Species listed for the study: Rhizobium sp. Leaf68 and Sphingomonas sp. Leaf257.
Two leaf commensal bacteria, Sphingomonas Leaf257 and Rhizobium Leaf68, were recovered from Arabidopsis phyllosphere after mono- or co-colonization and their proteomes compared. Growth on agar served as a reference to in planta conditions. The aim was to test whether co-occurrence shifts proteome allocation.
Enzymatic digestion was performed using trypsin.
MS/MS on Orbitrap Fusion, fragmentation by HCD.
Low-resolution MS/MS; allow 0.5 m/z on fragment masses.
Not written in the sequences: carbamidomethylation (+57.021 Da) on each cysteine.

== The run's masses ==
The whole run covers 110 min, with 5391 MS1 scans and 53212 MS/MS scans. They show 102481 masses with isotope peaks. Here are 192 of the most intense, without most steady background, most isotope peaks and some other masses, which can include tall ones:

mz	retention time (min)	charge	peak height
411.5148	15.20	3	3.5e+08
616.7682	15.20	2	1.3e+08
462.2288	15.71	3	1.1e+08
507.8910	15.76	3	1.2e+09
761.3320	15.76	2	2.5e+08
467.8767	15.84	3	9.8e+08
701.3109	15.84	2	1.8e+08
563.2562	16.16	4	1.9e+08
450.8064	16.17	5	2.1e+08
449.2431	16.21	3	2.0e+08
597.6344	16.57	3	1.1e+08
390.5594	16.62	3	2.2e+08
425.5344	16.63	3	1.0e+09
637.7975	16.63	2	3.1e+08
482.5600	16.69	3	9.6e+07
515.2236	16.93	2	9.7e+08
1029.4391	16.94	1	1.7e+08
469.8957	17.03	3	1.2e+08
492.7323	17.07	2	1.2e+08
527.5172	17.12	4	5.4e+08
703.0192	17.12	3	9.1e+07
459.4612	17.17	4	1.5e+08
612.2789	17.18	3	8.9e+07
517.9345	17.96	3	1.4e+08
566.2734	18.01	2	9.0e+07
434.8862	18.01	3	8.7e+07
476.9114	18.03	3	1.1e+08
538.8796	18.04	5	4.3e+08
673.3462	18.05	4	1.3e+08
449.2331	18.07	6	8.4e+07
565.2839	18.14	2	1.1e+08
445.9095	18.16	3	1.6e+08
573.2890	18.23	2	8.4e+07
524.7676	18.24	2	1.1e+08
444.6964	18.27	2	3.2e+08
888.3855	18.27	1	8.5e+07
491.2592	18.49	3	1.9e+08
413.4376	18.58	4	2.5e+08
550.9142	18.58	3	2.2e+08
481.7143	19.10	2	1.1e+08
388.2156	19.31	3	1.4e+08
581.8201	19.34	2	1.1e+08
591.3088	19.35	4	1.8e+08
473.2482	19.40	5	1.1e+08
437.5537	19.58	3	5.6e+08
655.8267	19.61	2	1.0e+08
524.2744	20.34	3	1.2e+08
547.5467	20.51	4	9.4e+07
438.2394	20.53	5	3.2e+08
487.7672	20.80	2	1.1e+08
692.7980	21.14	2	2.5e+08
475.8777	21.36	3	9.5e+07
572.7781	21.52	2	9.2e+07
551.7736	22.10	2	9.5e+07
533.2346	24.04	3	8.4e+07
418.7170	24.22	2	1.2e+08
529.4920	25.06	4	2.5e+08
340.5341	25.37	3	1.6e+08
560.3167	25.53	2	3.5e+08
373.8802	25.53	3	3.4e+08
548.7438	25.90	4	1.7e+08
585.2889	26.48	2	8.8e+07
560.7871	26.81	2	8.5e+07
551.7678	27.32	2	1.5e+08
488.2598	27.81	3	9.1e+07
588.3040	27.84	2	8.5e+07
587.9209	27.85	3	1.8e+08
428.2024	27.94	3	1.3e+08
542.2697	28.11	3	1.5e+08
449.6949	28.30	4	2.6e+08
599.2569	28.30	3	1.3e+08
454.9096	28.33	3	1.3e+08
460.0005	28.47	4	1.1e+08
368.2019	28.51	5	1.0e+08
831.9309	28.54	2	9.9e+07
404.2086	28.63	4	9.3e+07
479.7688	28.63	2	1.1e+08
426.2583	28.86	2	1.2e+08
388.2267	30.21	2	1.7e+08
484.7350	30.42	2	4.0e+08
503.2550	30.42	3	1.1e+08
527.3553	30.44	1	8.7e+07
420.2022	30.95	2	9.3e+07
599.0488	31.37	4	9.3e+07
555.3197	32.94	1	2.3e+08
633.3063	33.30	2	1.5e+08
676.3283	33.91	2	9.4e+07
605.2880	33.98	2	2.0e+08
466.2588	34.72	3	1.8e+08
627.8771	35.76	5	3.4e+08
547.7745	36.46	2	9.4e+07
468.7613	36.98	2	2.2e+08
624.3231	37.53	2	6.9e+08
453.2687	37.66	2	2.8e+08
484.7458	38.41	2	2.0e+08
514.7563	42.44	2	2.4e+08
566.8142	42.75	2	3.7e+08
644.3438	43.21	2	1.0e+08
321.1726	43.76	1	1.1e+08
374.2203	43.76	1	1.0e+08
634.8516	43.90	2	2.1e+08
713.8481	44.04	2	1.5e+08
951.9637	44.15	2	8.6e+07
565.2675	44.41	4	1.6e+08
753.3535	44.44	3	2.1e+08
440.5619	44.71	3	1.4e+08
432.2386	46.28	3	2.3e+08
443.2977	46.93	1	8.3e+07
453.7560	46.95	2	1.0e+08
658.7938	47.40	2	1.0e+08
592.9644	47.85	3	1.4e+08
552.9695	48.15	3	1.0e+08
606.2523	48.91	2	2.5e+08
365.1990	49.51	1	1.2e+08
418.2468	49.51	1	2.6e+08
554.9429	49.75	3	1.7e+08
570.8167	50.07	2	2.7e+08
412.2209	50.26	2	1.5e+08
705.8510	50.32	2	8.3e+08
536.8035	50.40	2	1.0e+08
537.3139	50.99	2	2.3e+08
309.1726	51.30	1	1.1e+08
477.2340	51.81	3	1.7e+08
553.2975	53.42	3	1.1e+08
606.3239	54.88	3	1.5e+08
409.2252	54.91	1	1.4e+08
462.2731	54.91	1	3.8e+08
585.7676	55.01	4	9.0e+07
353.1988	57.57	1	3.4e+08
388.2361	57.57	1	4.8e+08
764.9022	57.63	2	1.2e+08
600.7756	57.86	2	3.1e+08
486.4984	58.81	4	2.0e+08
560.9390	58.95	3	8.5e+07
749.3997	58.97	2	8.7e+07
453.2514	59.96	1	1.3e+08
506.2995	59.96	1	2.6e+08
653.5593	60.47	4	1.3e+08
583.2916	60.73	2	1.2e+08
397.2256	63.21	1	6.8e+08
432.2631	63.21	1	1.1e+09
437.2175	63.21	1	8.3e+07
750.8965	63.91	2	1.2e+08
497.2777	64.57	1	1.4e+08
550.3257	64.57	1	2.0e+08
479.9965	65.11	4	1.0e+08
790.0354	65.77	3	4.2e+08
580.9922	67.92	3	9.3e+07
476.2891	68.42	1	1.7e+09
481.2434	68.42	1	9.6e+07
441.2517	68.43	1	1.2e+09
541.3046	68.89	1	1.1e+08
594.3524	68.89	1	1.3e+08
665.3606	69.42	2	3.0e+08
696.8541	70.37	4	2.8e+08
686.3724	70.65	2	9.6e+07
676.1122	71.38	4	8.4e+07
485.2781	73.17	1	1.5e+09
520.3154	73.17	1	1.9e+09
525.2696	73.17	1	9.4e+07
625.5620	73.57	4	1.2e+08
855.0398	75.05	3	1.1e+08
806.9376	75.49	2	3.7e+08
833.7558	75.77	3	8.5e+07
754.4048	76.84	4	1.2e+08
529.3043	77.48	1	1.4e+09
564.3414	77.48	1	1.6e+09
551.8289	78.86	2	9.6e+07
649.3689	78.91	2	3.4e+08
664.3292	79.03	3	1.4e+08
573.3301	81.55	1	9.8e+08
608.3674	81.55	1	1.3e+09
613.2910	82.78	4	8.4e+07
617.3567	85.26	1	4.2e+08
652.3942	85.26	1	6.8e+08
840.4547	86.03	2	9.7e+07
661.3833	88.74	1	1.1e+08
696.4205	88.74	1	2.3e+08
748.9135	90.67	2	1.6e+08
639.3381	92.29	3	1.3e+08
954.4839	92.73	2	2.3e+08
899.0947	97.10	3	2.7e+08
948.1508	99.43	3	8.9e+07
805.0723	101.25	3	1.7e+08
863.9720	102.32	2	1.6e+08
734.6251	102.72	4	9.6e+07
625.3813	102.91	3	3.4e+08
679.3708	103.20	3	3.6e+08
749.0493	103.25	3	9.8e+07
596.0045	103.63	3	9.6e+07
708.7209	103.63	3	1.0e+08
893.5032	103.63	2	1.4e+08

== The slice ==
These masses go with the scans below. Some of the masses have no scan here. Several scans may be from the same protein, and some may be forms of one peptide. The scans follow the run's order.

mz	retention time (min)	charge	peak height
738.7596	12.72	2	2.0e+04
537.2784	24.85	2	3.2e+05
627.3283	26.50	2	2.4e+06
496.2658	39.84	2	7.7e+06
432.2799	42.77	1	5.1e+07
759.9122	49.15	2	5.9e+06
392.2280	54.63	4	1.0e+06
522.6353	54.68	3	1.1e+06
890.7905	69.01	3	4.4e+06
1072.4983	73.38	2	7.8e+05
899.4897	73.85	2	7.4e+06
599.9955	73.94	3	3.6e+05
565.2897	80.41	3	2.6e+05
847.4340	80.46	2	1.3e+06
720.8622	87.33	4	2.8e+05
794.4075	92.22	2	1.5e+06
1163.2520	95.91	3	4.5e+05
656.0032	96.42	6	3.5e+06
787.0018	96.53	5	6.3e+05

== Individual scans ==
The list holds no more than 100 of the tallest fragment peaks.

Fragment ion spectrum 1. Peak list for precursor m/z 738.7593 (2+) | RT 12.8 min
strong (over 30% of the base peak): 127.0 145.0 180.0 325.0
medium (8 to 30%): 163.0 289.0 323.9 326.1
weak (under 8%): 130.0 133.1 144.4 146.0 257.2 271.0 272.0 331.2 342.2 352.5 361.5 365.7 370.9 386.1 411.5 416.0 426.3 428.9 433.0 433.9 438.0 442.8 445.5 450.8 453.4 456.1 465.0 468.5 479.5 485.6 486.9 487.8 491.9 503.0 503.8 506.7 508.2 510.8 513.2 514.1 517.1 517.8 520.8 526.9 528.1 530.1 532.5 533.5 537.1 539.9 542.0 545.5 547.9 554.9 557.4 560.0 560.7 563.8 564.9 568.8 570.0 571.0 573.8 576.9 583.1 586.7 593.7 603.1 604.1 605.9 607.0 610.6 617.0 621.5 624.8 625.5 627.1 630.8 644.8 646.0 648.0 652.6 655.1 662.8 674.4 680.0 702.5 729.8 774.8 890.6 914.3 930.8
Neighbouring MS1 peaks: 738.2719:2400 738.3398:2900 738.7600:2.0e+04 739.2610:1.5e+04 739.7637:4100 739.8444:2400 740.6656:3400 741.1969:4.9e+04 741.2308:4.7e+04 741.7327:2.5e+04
Fragment matches: no ion series assigned
Proposed sequence: not identified

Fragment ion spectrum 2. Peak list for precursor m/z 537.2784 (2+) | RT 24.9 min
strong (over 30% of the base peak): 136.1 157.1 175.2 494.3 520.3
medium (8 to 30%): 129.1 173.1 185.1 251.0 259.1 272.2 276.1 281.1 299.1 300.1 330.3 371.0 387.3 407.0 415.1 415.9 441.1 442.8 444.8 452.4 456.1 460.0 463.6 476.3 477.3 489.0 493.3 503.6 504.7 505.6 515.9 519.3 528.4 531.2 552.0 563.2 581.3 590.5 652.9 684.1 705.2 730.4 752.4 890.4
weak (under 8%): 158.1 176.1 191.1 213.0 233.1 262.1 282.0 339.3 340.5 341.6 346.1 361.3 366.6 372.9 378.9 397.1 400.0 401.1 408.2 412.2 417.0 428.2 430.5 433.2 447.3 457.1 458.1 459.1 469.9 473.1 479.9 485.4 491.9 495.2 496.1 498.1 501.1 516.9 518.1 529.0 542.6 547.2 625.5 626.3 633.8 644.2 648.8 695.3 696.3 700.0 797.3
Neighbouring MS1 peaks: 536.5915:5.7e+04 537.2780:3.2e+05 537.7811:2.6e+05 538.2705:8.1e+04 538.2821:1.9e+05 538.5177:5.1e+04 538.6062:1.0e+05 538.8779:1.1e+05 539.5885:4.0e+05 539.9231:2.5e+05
Fragment matches: no ion series assigned
Proposed sequence: no peptide assigned

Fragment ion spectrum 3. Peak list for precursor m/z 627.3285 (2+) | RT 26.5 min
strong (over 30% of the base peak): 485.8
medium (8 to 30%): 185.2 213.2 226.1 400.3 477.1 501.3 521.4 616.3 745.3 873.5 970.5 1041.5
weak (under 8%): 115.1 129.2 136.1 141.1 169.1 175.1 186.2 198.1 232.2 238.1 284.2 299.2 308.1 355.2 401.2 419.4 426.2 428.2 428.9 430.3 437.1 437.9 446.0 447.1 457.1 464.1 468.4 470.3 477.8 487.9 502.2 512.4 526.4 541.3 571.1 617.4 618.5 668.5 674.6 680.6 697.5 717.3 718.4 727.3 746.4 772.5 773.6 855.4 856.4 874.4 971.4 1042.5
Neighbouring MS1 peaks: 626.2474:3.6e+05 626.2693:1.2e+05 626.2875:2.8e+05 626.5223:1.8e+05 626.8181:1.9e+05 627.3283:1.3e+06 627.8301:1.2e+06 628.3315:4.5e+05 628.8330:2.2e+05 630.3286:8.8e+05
Fragment matches:
- 175.1: y1
- 400.3: y4
- 501.3: y5
- 616.3: y6
- 745.3: y7
- 873.5: y8
- 970.5: y9
- 485.8: y9 2+
- 1041.5: y10
- 521.4: y10 2+
- 213.2: b2
- 284.2: b3
- 856.4: y8-NH3
- 428.2: y8-H2O 2+
- 512.4: y10-H2O 2+
- 185.2: a2
- 401.2: y4 isotope
- 502.2: y5 isotope
- 617.4: y6 isotope
- 746.4: y7 isotope
- 874.4: y8 isotope
- 971.4: y9 isotope
- 1042.5: y10 isotope
Proposed sequence: VIAPQEDTPAGR [confident]
Protein: Peptidase S41 (HKX05_15810, A0A147HU79, Sphingomonas sanguinis)

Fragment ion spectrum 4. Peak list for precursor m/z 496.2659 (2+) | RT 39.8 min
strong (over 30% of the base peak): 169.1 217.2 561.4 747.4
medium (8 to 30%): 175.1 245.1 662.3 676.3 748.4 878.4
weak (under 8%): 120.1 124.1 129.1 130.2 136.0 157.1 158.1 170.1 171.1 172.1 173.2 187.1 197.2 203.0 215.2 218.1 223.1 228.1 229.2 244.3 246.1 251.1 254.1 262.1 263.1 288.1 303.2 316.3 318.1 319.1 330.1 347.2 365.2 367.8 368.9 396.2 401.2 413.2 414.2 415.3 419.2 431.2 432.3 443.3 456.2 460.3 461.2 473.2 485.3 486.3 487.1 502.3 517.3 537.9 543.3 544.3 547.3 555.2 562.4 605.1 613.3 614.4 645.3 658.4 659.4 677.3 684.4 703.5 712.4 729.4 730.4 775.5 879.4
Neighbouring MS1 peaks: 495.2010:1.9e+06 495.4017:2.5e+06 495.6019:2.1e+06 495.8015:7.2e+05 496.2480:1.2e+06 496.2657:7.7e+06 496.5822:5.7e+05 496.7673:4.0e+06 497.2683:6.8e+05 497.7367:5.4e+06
Fragment matches:
- 175.1: y1
- 347.2: y3
- 460.3: y4
- 561.4: y5
- 676.3: y6
- 747.4: y7
- 878.4: y8
- 245.1: b2
- 316.3: b3
- 431.2: b4
- 158.1: y1-NH3
- 729.4: y7-H2O
- 217.2: a2
- 461.2: y4 isotope
- 562.4: y5 isotope
- 677.3: y6 isotope
- 748.4: y7 isotope
- 879.4: y8 isotope
Proposed sequence: LMADTLTAR [confident]
Protein: ABC-type transport auxiliary lipoprotein family protein (N4G62_02735, A0ABU5LLY3, Sphingomonas sanguinis)

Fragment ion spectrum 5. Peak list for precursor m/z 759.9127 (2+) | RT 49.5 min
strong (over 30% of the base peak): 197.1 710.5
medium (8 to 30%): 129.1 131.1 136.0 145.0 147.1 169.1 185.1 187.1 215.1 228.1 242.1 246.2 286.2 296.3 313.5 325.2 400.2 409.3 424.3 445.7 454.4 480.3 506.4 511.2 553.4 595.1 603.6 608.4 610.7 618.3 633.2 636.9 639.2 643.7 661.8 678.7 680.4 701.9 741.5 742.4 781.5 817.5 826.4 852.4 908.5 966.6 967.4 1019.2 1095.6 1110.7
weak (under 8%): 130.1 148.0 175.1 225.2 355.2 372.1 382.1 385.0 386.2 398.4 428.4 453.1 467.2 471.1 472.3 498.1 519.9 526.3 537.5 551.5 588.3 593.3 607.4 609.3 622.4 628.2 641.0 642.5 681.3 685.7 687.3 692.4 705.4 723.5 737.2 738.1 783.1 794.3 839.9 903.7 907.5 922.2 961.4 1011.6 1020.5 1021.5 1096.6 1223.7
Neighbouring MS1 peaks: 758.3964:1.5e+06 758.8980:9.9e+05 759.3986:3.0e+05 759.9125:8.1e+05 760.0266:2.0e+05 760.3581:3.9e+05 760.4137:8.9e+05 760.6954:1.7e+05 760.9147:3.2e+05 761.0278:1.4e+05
Fragment matches:
- 147.1: y1
- 246.2: y2
- 409.3: y3
- 480.3: y4
- 593.3: y5
- 680.4: y6
- 781.5: y7
- 852.4: y8
- 966.6: y9
- 1095.6: y10
- 1223.7: y11
- 661.8: y12 2+
- 710.5: y13 2+
- 197.1: b2
- 296.3: b3
- 424.3: b4
- 553.4: b5
- 1110.7: b11
- 129.1: y1-H2O
- 228.1: y2-H2O
- 908.5: b9-H2O
- 169.1: a2
- 1011.6: a10
- 136.0: immonium Y
- 681.3: y6 isotope
- 967.4: y9 isotope
- 1096.6: y10 isotope
Proposed sequence: VPVQENATSIAYVK [confident]
Protein: ABC-type transport auxiliary lipoprotein family protein (N4G62_02735, A0ABU5LLY3, Sphingomonas sanguinis)

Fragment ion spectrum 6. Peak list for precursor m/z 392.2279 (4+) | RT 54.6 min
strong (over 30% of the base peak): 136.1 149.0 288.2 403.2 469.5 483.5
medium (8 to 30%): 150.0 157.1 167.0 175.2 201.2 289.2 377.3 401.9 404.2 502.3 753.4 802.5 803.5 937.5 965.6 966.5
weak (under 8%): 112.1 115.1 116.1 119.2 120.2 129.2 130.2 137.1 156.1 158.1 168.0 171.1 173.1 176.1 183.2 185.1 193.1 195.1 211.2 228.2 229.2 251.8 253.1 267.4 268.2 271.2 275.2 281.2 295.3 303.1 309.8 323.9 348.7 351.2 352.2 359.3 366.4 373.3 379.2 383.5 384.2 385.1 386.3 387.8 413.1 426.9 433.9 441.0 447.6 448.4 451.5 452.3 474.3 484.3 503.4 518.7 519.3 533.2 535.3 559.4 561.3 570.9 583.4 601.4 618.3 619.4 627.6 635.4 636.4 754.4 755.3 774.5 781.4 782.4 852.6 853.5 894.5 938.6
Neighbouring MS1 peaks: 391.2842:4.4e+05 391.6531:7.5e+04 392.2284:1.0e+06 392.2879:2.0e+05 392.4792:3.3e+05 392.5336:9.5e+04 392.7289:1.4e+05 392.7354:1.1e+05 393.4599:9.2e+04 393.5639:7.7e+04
Fragment matches:
- 175.2: y1
- 288.2: y2
- 403.2: y3
- 502.3: y4
- 185.1: b2
- 535.3: b5
- 373.3: b7 2+
- 802.5: b8
- 401.9: b8 2+
- 965.6: b9
- 483.5: b9 2+
- 271.2: y2-NH3
- 386.3: y3-NH3
- 583.4: y5-H2O
- 937.5: a9
- 157.1: a2 or y1-H2O
- 136.1: immonium Y
- 404.2: y3 isotope
- 503.4: y4 isotope
- 803.5: b8 isotope
- 966.5: b9 isotope
Proposed sequence: ALGHRPLGYVVDLR [confident]
Protein: Peptidase S41 (HKX05_15810, A0A147HU79, Sphingomonas sanguinis)

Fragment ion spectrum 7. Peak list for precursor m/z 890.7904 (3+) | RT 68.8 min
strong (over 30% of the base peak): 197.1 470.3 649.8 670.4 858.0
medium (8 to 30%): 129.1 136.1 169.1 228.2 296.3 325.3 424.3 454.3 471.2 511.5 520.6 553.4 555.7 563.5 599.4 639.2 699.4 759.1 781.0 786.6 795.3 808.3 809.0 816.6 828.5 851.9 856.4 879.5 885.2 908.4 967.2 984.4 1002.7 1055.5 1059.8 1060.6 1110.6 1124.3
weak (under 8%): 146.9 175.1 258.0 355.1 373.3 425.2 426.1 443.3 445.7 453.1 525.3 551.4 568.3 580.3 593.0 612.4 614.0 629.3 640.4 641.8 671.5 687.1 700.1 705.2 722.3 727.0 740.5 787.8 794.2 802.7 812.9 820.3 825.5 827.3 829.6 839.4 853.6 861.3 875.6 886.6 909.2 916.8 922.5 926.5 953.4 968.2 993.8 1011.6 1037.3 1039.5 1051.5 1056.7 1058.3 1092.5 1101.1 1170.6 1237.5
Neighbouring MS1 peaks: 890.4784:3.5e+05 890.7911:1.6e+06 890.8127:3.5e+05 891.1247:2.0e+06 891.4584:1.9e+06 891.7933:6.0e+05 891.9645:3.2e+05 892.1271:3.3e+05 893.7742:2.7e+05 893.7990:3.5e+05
Relative to scan 5, this peptide measures about 1151.54 Da heavier. Recurring here: that scan's b2, b3, b4, b5 and b11.
Fragment matches:
- 373.3: y3
- 470.3: y4
- 599.4: y5
- 670.4: y6
- 856.4: y7
- 984.4: y8
- 1055.5: y9
- 1170.6: y10
- 649.8: y11 2+
- 699.4: y12 2+
- 781.0: y13 2+
- 816.6: y14 2+
- 967.2: y17 2+
- 1002.7: y18 2+
- 1059.8: y19 2+
- 1124.3: y20 2+
- 858.0: y23 3+
- 197.1: b2
- 296.3: b3
- 424.3: b4
- 553.4: b5
- 926.5: b9
- 1039.5: b10
- 1110.6: b11
- 1101.1: b20 2+
- 169.1: a2
- 525.3: a5
- 1011.6: a10
- 885.2: precursor-H2O 3+
- 136.1: immonium Y
- 471.2: y4 isotope
- 671.5: y6 isotope
- 1056.7: y9 isotope
Proposed sequence: VPVQENATSIAYVKDAQWAEPPSR(+14.02) [likely]
Protein: ABC-type transport auxiliary lipoprotein family protein (N4G62_02735, A0ABU5LLY3, Sphingomonas sanguinis), if the peptide is right

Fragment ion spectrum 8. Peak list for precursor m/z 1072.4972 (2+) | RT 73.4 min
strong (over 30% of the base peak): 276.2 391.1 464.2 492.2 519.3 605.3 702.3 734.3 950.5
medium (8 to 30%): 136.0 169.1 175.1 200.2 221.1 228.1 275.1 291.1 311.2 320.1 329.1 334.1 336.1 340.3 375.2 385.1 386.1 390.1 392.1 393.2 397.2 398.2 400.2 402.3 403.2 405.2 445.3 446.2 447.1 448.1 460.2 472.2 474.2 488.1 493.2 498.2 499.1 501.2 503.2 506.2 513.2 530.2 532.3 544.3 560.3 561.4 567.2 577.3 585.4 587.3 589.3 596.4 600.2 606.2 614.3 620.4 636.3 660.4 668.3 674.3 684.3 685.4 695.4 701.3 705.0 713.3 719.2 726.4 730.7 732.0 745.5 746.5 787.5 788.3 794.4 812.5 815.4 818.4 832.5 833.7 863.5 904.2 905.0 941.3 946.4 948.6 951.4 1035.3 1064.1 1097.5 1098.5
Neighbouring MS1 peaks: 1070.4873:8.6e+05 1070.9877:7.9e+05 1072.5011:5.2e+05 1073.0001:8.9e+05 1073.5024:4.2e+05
Fragment matches:
- 175.1: y1
- 276.2: y2
- 391.1: y3
- 519.3: y5
- 620.4: y6
- 734.3: y7
- 863.5: y8
- 950.5: y9
- 1097.5: y10
- 713.3: y13 2+
- 329.1: b4
- 492.2: b5
- 605.3: b6
- 719.2: b7
- 832.5: b8
- 946.4: b9
- 501.2: y5-H2O
- 311.2: b4-H2O
- 474.2: b5-H2O
- 587.3: b6-H2O
- 701.3: b7-H2O
- 702.3: b7-NH3
- 815.4: b8-NH3
- 464.2: a5
- 577.3: a6
- 392.1: y3 isotope
- 493.2: b5 isotope
- 606.2: b6 isotope
- 833.7: b8 isotope
- 951.4: y9 isotope
- 1098.5: y10 isotope
Proposed sequence: GDVGYININTFSENTGADTR [confident]
Protein: Peptidase S41 (HKX05_15810, A0A147HU79, Sphingomonas sanguinis)

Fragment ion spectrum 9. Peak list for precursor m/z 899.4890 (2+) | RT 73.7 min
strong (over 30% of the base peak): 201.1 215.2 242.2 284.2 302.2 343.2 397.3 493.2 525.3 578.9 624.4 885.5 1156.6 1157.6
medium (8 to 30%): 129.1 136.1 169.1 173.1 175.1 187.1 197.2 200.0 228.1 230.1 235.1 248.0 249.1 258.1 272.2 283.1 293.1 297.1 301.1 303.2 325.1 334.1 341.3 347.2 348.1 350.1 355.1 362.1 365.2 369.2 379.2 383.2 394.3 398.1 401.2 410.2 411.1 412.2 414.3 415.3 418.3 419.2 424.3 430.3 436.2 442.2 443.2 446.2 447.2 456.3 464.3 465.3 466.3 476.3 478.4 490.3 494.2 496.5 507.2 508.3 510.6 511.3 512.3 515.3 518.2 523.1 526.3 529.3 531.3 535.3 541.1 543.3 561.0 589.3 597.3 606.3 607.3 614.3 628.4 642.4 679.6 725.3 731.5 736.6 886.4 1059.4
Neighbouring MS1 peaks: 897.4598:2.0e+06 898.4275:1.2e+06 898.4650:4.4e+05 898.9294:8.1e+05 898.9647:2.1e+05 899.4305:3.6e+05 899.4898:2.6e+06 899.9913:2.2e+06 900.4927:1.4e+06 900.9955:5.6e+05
Fragment matches:
- 175.1: y1
- 347.2: y3
- 418.3: y4
- 531.3: y5
- 885.5: y8
- 1156.6: y11
- 578.9: y11 2+
- 628.4: y12 2+
- 201.1: b2
- 302.2: b3
- 415.3: b4
- 543.3: b5
- 642.4: b6
- 228.1: y2-H2O
- 284.2: b3-H2O
- 397.3: b4-H2O
- 525.3: b5-H2O
- 624.4: b6-H2O
- 173.1: a2
- 614.3: a6
- 398.1: b4-H2O isotope
- 886.4: y8 isotope
- 1157.6: y11 isotope
Proposed sequence: SITIQVPSSPQELATAR [confident]
Protein: ABC-type transport auxiliary lipoprotein family protein (N4G62_02735, A0ABU5LLY3, Sphingomonas sanguinis)

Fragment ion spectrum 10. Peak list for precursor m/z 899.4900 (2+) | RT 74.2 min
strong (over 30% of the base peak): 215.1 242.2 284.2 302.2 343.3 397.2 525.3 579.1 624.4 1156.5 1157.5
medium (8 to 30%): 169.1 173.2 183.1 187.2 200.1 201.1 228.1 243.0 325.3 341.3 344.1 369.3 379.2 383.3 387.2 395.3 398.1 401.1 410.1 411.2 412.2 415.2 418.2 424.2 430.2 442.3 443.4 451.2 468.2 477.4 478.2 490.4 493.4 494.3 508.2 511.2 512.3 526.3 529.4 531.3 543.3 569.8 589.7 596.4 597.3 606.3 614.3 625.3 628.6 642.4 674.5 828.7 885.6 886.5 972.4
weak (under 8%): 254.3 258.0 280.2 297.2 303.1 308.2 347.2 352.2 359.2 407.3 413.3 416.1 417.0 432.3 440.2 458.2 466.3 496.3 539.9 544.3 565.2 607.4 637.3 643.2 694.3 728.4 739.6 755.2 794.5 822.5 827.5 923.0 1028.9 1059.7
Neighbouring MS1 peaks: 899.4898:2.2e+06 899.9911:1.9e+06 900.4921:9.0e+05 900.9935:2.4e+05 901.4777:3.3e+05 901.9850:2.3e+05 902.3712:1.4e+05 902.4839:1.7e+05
The same precursor as scan 9 and at about the same time. Shared peaks include that scan's b6, y3, y4, y5, y8, y11, y11 2+ and y12 2+.
Fragment matches:
- 347.2: y3
- 418.2: y4
- 531.3: y5
- 885.6: y8
- 972.4: y9
- 1059.7: y10
- 1156.5: y11
- 579.1: y11 2+
- 628.6: y12 2+
- 201.1: b2
- 302.2: b3
- 415.2: b4
- 543.3: b5
- 642.4: b6
- 739.6: b7
- 228.1: y2-H2O
- 183.1: b2-H2O
- 284.2: b3-H2O
- 397.2: b4-H2O
- 525.3: b5-H2O
- 624.4: b6-H2O
- 173.2: a2
- 387.2: a4
- 614.3: a6
- 398.1: b4-H2O isotope
- 416.1: b4 isotope
- 544.3: b5 isotope
- 643.2: b6 isotope
- 886.5: y8 isotope
- 1157.5: y11 isotope
Proposed sequence: SITIQVPSSPQELATAR [confident]
Protein: ABC-type transport auxiliary lipoprotein family protein (N4G62_02735, A0ABU5LLY3, Sphingomonas sanguinis)

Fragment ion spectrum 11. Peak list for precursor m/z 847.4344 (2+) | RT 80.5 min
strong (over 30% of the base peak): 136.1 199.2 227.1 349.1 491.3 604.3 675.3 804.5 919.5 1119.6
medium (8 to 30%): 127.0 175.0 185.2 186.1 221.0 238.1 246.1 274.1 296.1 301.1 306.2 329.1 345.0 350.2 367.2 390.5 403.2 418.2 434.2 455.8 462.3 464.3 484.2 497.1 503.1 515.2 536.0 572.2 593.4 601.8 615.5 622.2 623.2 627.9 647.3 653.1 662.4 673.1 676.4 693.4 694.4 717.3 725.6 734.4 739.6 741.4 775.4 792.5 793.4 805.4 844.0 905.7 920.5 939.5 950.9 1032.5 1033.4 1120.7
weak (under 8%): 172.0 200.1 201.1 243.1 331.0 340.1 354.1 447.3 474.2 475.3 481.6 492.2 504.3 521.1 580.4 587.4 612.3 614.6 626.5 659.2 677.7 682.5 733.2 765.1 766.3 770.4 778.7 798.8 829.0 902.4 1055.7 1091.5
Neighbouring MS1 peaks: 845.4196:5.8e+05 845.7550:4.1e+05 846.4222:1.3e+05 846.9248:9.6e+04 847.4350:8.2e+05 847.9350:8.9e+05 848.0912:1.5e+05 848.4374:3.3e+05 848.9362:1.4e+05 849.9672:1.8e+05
Fragment matches:
- 175.0: y1
- 306.2: y2
- 434.2: y3
- 491.3: y4
- 604.3: y5
- 675.3: y6
- 804.5: y7
- 919.5: y8
- 1032.5: y9
- 1119.6: y10
- 653.1: y12 2+
- 734.4: y13 2+
- 227.1: b2
- 447.3: b4
- 662.4: b6
- 775.4: b7
- 474.2: y4-NH3
- 902.4: y8-NH3
- 199.2: a2
- 136.1: immonium Y
- 492.2: y4 isotope
- 676.4: y6 isotope
- 805.4: y7 isotope
- 920.5: y8 isotope
- 1033.4: y9 isotope
- 1120.7: y10 isotope
Proposed sequence: LIYGQSLDEAIGQMR [confident]
Protein: Peptidase S41 (HKX05_15810, A0A147HU79, Sphingomonas sanguinis)

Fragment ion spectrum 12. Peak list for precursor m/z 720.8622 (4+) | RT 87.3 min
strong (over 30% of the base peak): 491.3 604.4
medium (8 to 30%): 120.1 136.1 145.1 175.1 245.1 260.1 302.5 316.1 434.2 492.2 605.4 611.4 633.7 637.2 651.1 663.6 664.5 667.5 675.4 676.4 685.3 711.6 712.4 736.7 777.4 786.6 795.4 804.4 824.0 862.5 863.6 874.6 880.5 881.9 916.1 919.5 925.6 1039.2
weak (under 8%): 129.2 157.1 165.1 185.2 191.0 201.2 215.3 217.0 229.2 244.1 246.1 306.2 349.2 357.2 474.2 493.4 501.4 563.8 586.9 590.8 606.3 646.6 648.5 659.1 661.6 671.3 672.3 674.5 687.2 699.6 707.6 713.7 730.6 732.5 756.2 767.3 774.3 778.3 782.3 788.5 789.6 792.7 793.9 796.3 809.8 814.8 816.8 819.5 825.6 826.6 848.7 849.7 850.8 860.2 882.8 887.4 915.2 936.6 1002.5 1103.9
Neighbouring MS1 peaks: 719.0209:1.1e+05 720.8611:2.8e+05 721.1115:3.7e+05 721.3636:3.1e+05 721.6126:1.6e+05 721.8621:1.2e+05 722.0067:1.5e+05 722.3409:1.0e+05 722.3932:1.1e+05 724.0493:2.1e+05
Relative to scan 11, the neutral mass is about 1186.57 Da heavier. The peaks in common include scan 11's y1, y2, y3, y4, y5, y6, y7 and y8.
Fragment matches:
- 175.1: y1
- 306.2: y2
- 434.2: y3
- 491.3: y4
- 604.4: y5
- 675.4: y6
- 804.4: y7
- 919.5: y8
- 874.6: y23 3+
- 145.1: b2
- 260.1: b3
- 637.2: b6
- 774.3: b7
- 887.4: b8
- 1002.5: b9
- 651.1: b12 2+
- 881.9: b16 2+
- 1039.2: b19 2+
- 157.1: y1-H2O
- 474.2: y4-NH3
- 916.1: b17-H2O 2+
- 136.1: immonium Y
- 492.2: y4 isotope
- 605.4: y5 isotope
Proposed sequence: SGDYITHIDGKLIYGQSLDEAIGQMR [confident]
Protein: Peptidase S41 (HKX05_15810, A0A147HU79, Sphingomonas sanguinis)

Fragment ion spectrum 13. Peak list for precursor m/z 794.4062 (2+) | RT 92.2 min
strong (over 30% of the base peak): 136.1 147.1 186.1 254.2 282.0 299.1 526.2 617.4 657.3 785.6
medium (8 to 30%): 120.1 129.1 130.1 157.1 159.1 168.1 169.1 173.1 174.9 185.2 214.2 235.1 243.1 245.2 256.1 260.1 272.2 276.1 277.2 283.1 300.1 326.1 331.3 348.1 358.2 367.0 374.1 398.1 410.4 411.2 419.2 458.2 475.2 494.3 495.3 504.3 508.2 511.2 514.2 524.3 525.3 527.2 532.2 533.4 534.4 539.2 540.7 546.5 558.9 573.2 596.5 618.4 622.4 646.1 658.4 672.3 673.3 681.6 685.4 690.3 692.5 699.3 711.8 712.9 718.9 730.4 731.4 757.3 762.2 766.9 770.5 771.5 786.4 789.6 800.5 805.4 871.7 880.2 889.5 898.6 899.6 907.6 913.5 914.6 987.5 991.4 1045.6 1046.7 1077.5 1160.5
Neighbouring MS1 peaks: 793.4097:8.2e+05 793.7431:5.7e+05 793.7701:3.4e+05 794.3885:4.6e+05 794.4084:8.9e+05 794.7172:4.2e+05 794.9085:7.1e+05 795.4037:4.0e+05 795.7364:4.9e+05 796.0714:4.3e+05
Fragment matches:
- 147.1: y1
- 260.1: y2
- 331.3: y3
- 494.3: y4
- 657.3: y5
- 770.5: y6
- 898.6: y7
- 1045.6: y8
- 730.4: y12 2+
- 186.1: b2
- 299.1: b3
- 690.3: b6
- 129.1: y1-H2O
- 243.1: y2-NH3
- 168.1: b2-H2O
- 525.3: b5-H2O
- 526.2: b5-NH3
- 672.3: b6-H2O
- 673.3: b6-NH3
- 1077.5: b9-NH3
- 785.6: precursor-H2O 2+
- 120.1: immonium F
- 136.1: immonium Y
- 495.3: y4 isotope
- 527.2: b5-NH3 isotope
- 771.5: y6 isotope
- 1046.7: y8 isotope
Proposed sequence: QGIEDFQLYYALK [confident]
Protein: Peptidase S41 (HKX05_15810, A0A147HU79, Sphingomonas sanguinis)

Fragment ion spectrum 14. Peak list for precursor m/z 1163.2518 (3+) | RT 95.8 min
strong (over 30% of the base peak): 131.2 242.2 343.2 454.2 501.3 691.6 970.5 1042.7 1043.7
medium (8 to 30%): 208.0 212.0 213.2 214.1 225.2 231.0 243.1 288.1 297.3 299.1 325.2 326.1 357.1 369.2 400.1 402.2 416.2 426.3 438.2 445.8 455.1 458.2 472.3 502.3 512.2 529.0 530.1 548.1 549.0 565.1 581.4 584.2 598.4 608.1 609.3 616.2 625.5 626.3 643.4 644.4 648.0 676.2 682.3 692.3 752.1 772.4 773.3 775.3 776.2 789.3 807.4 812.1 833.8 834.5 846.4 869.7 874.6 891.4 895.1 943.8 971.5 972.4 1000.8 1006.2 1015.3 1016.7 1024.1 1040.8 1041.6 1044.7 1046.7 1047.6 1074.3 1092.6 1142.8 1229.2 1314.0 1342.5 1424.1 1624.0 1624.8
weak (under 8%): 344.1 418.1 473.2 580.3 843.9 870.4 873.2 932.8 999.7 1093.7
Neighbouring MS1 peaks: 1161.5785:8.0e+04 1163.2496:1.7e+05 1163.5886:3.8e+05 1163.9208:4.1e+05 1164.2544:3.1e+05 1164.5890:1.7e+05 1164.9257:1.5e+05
Compared with scan 3, the neutral mass is about 2234.09 Da heavier. The peaks in common include that scan's y4, y5, y6, y9 and y10.
Fragment matches:
- 400.1: y4
- 501.3: y5
- 616.2: y6
- 970.5: y9
- 1041.6: y10
- 691.6: y13 2+
- 812.1: y16 2+
- 869.7: y17 2+
- 580.3: y17 3+
- 999.7: y19 2+
- 1042.7: y20 2+
- 1092.6: y21 2+
- 895.1: y27 3+
- 1624.0: y32 2+
- 242.2: b2
- 343.2: b3
- 472.3: b4
- 643.4: b6
- 225.2: b2-NH3
- 325.2: b3-H2O
- 454.2: b4-H2O
- 512.2: b5-NH3
- 626.3: b6-NH3
- 789.3: b7-NH3
- 846.4: b8-NH3
- 455.1: b4-H2O isotope
- 502.3: y5 isotope
- 971.5: y9 isotope
Proposed sequence: IQTEGNYGGLGLTVSMEDGAIKVIAPQEDTPAGR [confident]
Protein: Peptidase S41 (HKX05_15810, A0A147HU79, Sphingomonas sanguinis)

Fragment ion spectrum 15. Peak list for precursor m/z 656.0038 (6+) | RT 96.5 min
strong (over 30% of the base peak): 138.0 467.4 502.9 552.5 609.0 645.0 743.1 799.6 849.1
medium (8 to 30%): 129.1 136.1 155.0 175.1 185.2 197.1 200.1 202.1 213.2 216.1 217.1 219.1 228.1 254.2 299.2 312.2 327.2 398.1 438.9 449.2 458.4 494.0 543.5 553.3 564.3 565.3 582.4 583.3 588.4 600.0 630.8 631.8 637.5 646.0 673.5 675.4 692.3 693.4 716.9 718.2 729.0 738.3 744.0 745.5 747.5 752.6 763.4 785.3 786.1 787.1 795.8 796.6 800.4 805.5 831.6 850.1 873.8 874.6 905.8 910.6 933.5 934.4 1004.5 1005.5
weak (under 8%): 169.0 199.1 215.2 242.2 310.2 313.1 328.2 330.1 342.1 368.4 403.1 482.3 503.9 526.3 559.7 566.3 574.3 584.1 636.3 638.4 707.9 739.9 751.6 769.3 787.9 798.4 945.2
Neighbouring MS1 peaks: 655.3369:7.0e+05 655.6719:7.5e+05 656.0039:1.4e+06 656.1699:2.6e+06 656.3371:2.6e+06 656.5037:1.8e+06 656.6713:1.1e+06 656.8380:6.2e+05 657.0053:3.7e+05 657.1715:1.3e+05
Fragment matches:
- 175.1: y1
- 312.2: y2
- 449.2: y3
- 564.3: y4
- 692.3: y5
- 805.5: y6
- 438.9: y7 2+
- 933.5: y8
- 467.4: y8 2+
- 1004.5: y9
- 502.9: y9 2+
- 552.5: y10 2+
- 609.0: y11 2+
- 673.5: y12 2+
- 752.6: y14 2+
- 327.2: b2
- 526.3: b4
- 588.4: b11 2+
- 645.0: b12 2+
- 743.1: b14 2+
- 799.6: b15 2+
- 849.1: b16 2+
- 675.4: y5-NH3
- 945.2: y19-H2O 2+
- 299.2: a2
- 398.1: b3 or b7 2+
- 910.6: y18 2+ or b8
- 136.1: immonium Y
- 934.4: y8 isotope
- 1005.5: y9 isotope
Proposed sequence: YYAKPGDDAHGLPVIVLTNSGTASASEIVAGALQDHHR [confident]
Protein: Peptidase S41 (HKX05_15810, A0A147HU79, Sphingomonas sanguinis)

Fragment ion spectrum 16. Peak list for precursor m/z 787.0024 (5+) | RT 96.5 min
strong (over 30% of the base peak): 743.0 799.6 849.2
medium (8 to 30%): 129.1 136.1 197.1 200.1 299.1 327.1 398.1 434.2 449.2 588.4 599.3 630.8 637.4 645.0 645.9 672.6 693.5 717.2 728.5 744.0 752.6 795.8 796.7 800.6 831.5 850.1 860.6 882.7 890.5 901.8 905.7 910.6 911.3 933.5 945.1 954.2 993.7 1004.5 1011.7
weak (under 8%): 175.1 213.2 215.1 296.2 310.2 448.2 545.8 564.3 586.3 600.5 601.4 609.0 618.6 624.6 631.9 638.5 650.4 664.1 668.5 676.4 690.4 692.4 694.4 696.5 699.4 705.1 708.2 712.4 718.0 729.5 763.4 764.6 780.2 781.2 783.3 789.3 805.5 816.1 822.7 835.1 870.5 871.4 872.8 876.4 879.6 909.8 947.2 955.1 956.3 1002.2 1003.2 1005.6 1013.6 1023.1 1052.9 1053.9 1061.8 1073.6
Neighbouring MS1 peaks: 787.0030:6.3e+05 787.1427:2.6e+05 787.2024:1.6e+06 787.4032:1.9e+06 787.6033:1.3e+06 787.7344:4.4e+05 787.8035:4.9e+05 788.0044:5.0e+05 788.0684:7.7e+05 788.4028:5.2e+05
Same neutral mass as scan 15, at another charge and at about the same time. Recurring here: that scan's y1, y3, y4, y5, y6, y8, y9 and y14 2+.
Fragment matches:
- 175.1: y1
- 449.2: y3
- 564.3: y4
- 692.4: y5
- 805.5: y6
- 933.5: y8
- 1004.5: y9
- 717.2: y13 2+
- 752.6: y14 2+
- 831.5: y16 2+
- 954.2: y19 2+
- 1061.8: y21 2+
- 327.1: b2
- 588.4: b11 2+
- 645.0: b12 2+
- 693.5: b13 2+
- 743.0: b14 2+
- 799.6: b15 2+
- 849.2: b16 2+
- 905.7: b17 2+
- 299.1: a2
- 398.1: b3 or b7 2+
- 910.6: b8 or y18 2+
- 136.1: immonium Y
- 1005.6: y9 isotope
Proposed sequence: YYAKPGDDAHGLPVIVLTNSGTASASEIVAGALQDHHR [confident]
Protein: Peptidase S41 (HKX05_15810, A0A147HU79, Sphingomonas sanguinis)

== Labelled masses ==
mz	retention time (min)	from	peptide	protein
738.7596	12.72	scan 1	unlabelled	-
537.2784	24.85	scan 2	unlabelled	-
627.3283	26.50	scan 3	VIAPQEDTPAGR	Peptidase S41 (A0A147HU79)
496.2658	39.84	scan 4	LMADTLTAR	ABC-type transport auxiliary lipoprotein family protein (A0ABU5LLY3)
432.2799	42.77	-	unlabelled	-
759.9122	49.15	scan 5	VPVQENATSIAYVK	ABC-type transport auxiliary lipoprotein family protein (A0ABU5LLY3)
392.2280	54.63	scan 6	ALGHRPLGYVVDLR	Peptidase S41 (A0A147HU79)
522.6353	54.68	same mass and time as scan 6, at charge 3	ALGHRPLGYVVDLR	Peptidase S41 (A0A147HU79)
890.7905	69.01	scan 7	VPVQENATSIAYVKDAQWAEPPSR(+14.02) (uncertain)	ABC-type transport auxiliary lipoprotein family protein (A0ABU5LLY3), if the peptide is right
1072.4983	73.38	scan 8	GDVGYININTFSENTGADTR	Peptidase S41 (A0A147HU79)
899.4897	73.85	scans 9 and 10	SITIQVPSSPQELATAR	ABC-type transport auxiliary lipoprotein family protein (A0ABU5LLY3)
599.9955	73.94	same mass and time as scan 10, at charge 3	SITIQVPSSPQELATAR	ABC-type transport auxiliary lipoprotein family protein (A0ABU5LLY3)
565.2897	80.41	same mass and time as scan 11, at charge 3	LIYGQSLDEAIGQMR	Peptidase S41 (A0A147HU79)
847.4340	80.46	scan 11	LIYGQSLDEAIGQMR	Peptidase S41 (A0A147HU79)
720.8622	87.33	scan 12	SGDYITHIDGKLIYGQSLDEAIGQMR	Peptidase S41 (A0A147HU79)
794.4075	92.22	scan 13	QGIEDFQLYYALK	Peptidase S41 (A0A147HU79)
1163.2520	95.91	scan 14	IQTEGNYGGLGLTVSMEDGAIKVIAPQEDTPAGR	Peptidase S41 (A0A147HU79)
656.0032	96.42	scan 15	YYAKPGDDAHGLPVIVLTNSGTASASEIVAGALQDHHR	Peptidase S41 (A0A147HU79)
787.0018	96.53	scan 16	YYAKPGDDAHGLPVIVLTNSGTASASEIVAGALQDHHR	Peptidase S41 (A0A147HU79)

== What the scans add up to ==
- Scans 3, 6, 8, 11, 12, 13, 14, 15 and 16: 8 peptides of Peptidase S41 (HKX05_15810, A0A147HU79, Sphingomonas sanguinis). These scans cover residues 93-126, 131-156, 196-215, 224-237, 274-311 and 417-429 of its 449 residues.
- Scans 4, 5, 9 and 10: 3 peptides of ABC-type transport auxiliary lipoprotein family protein (N4G62_02735, A0ABU5LLY3, Sphingomonas sanguinis). These scans cover residues 50-80 and 95-103 of its 194 residues. Scan 7 may belong here too.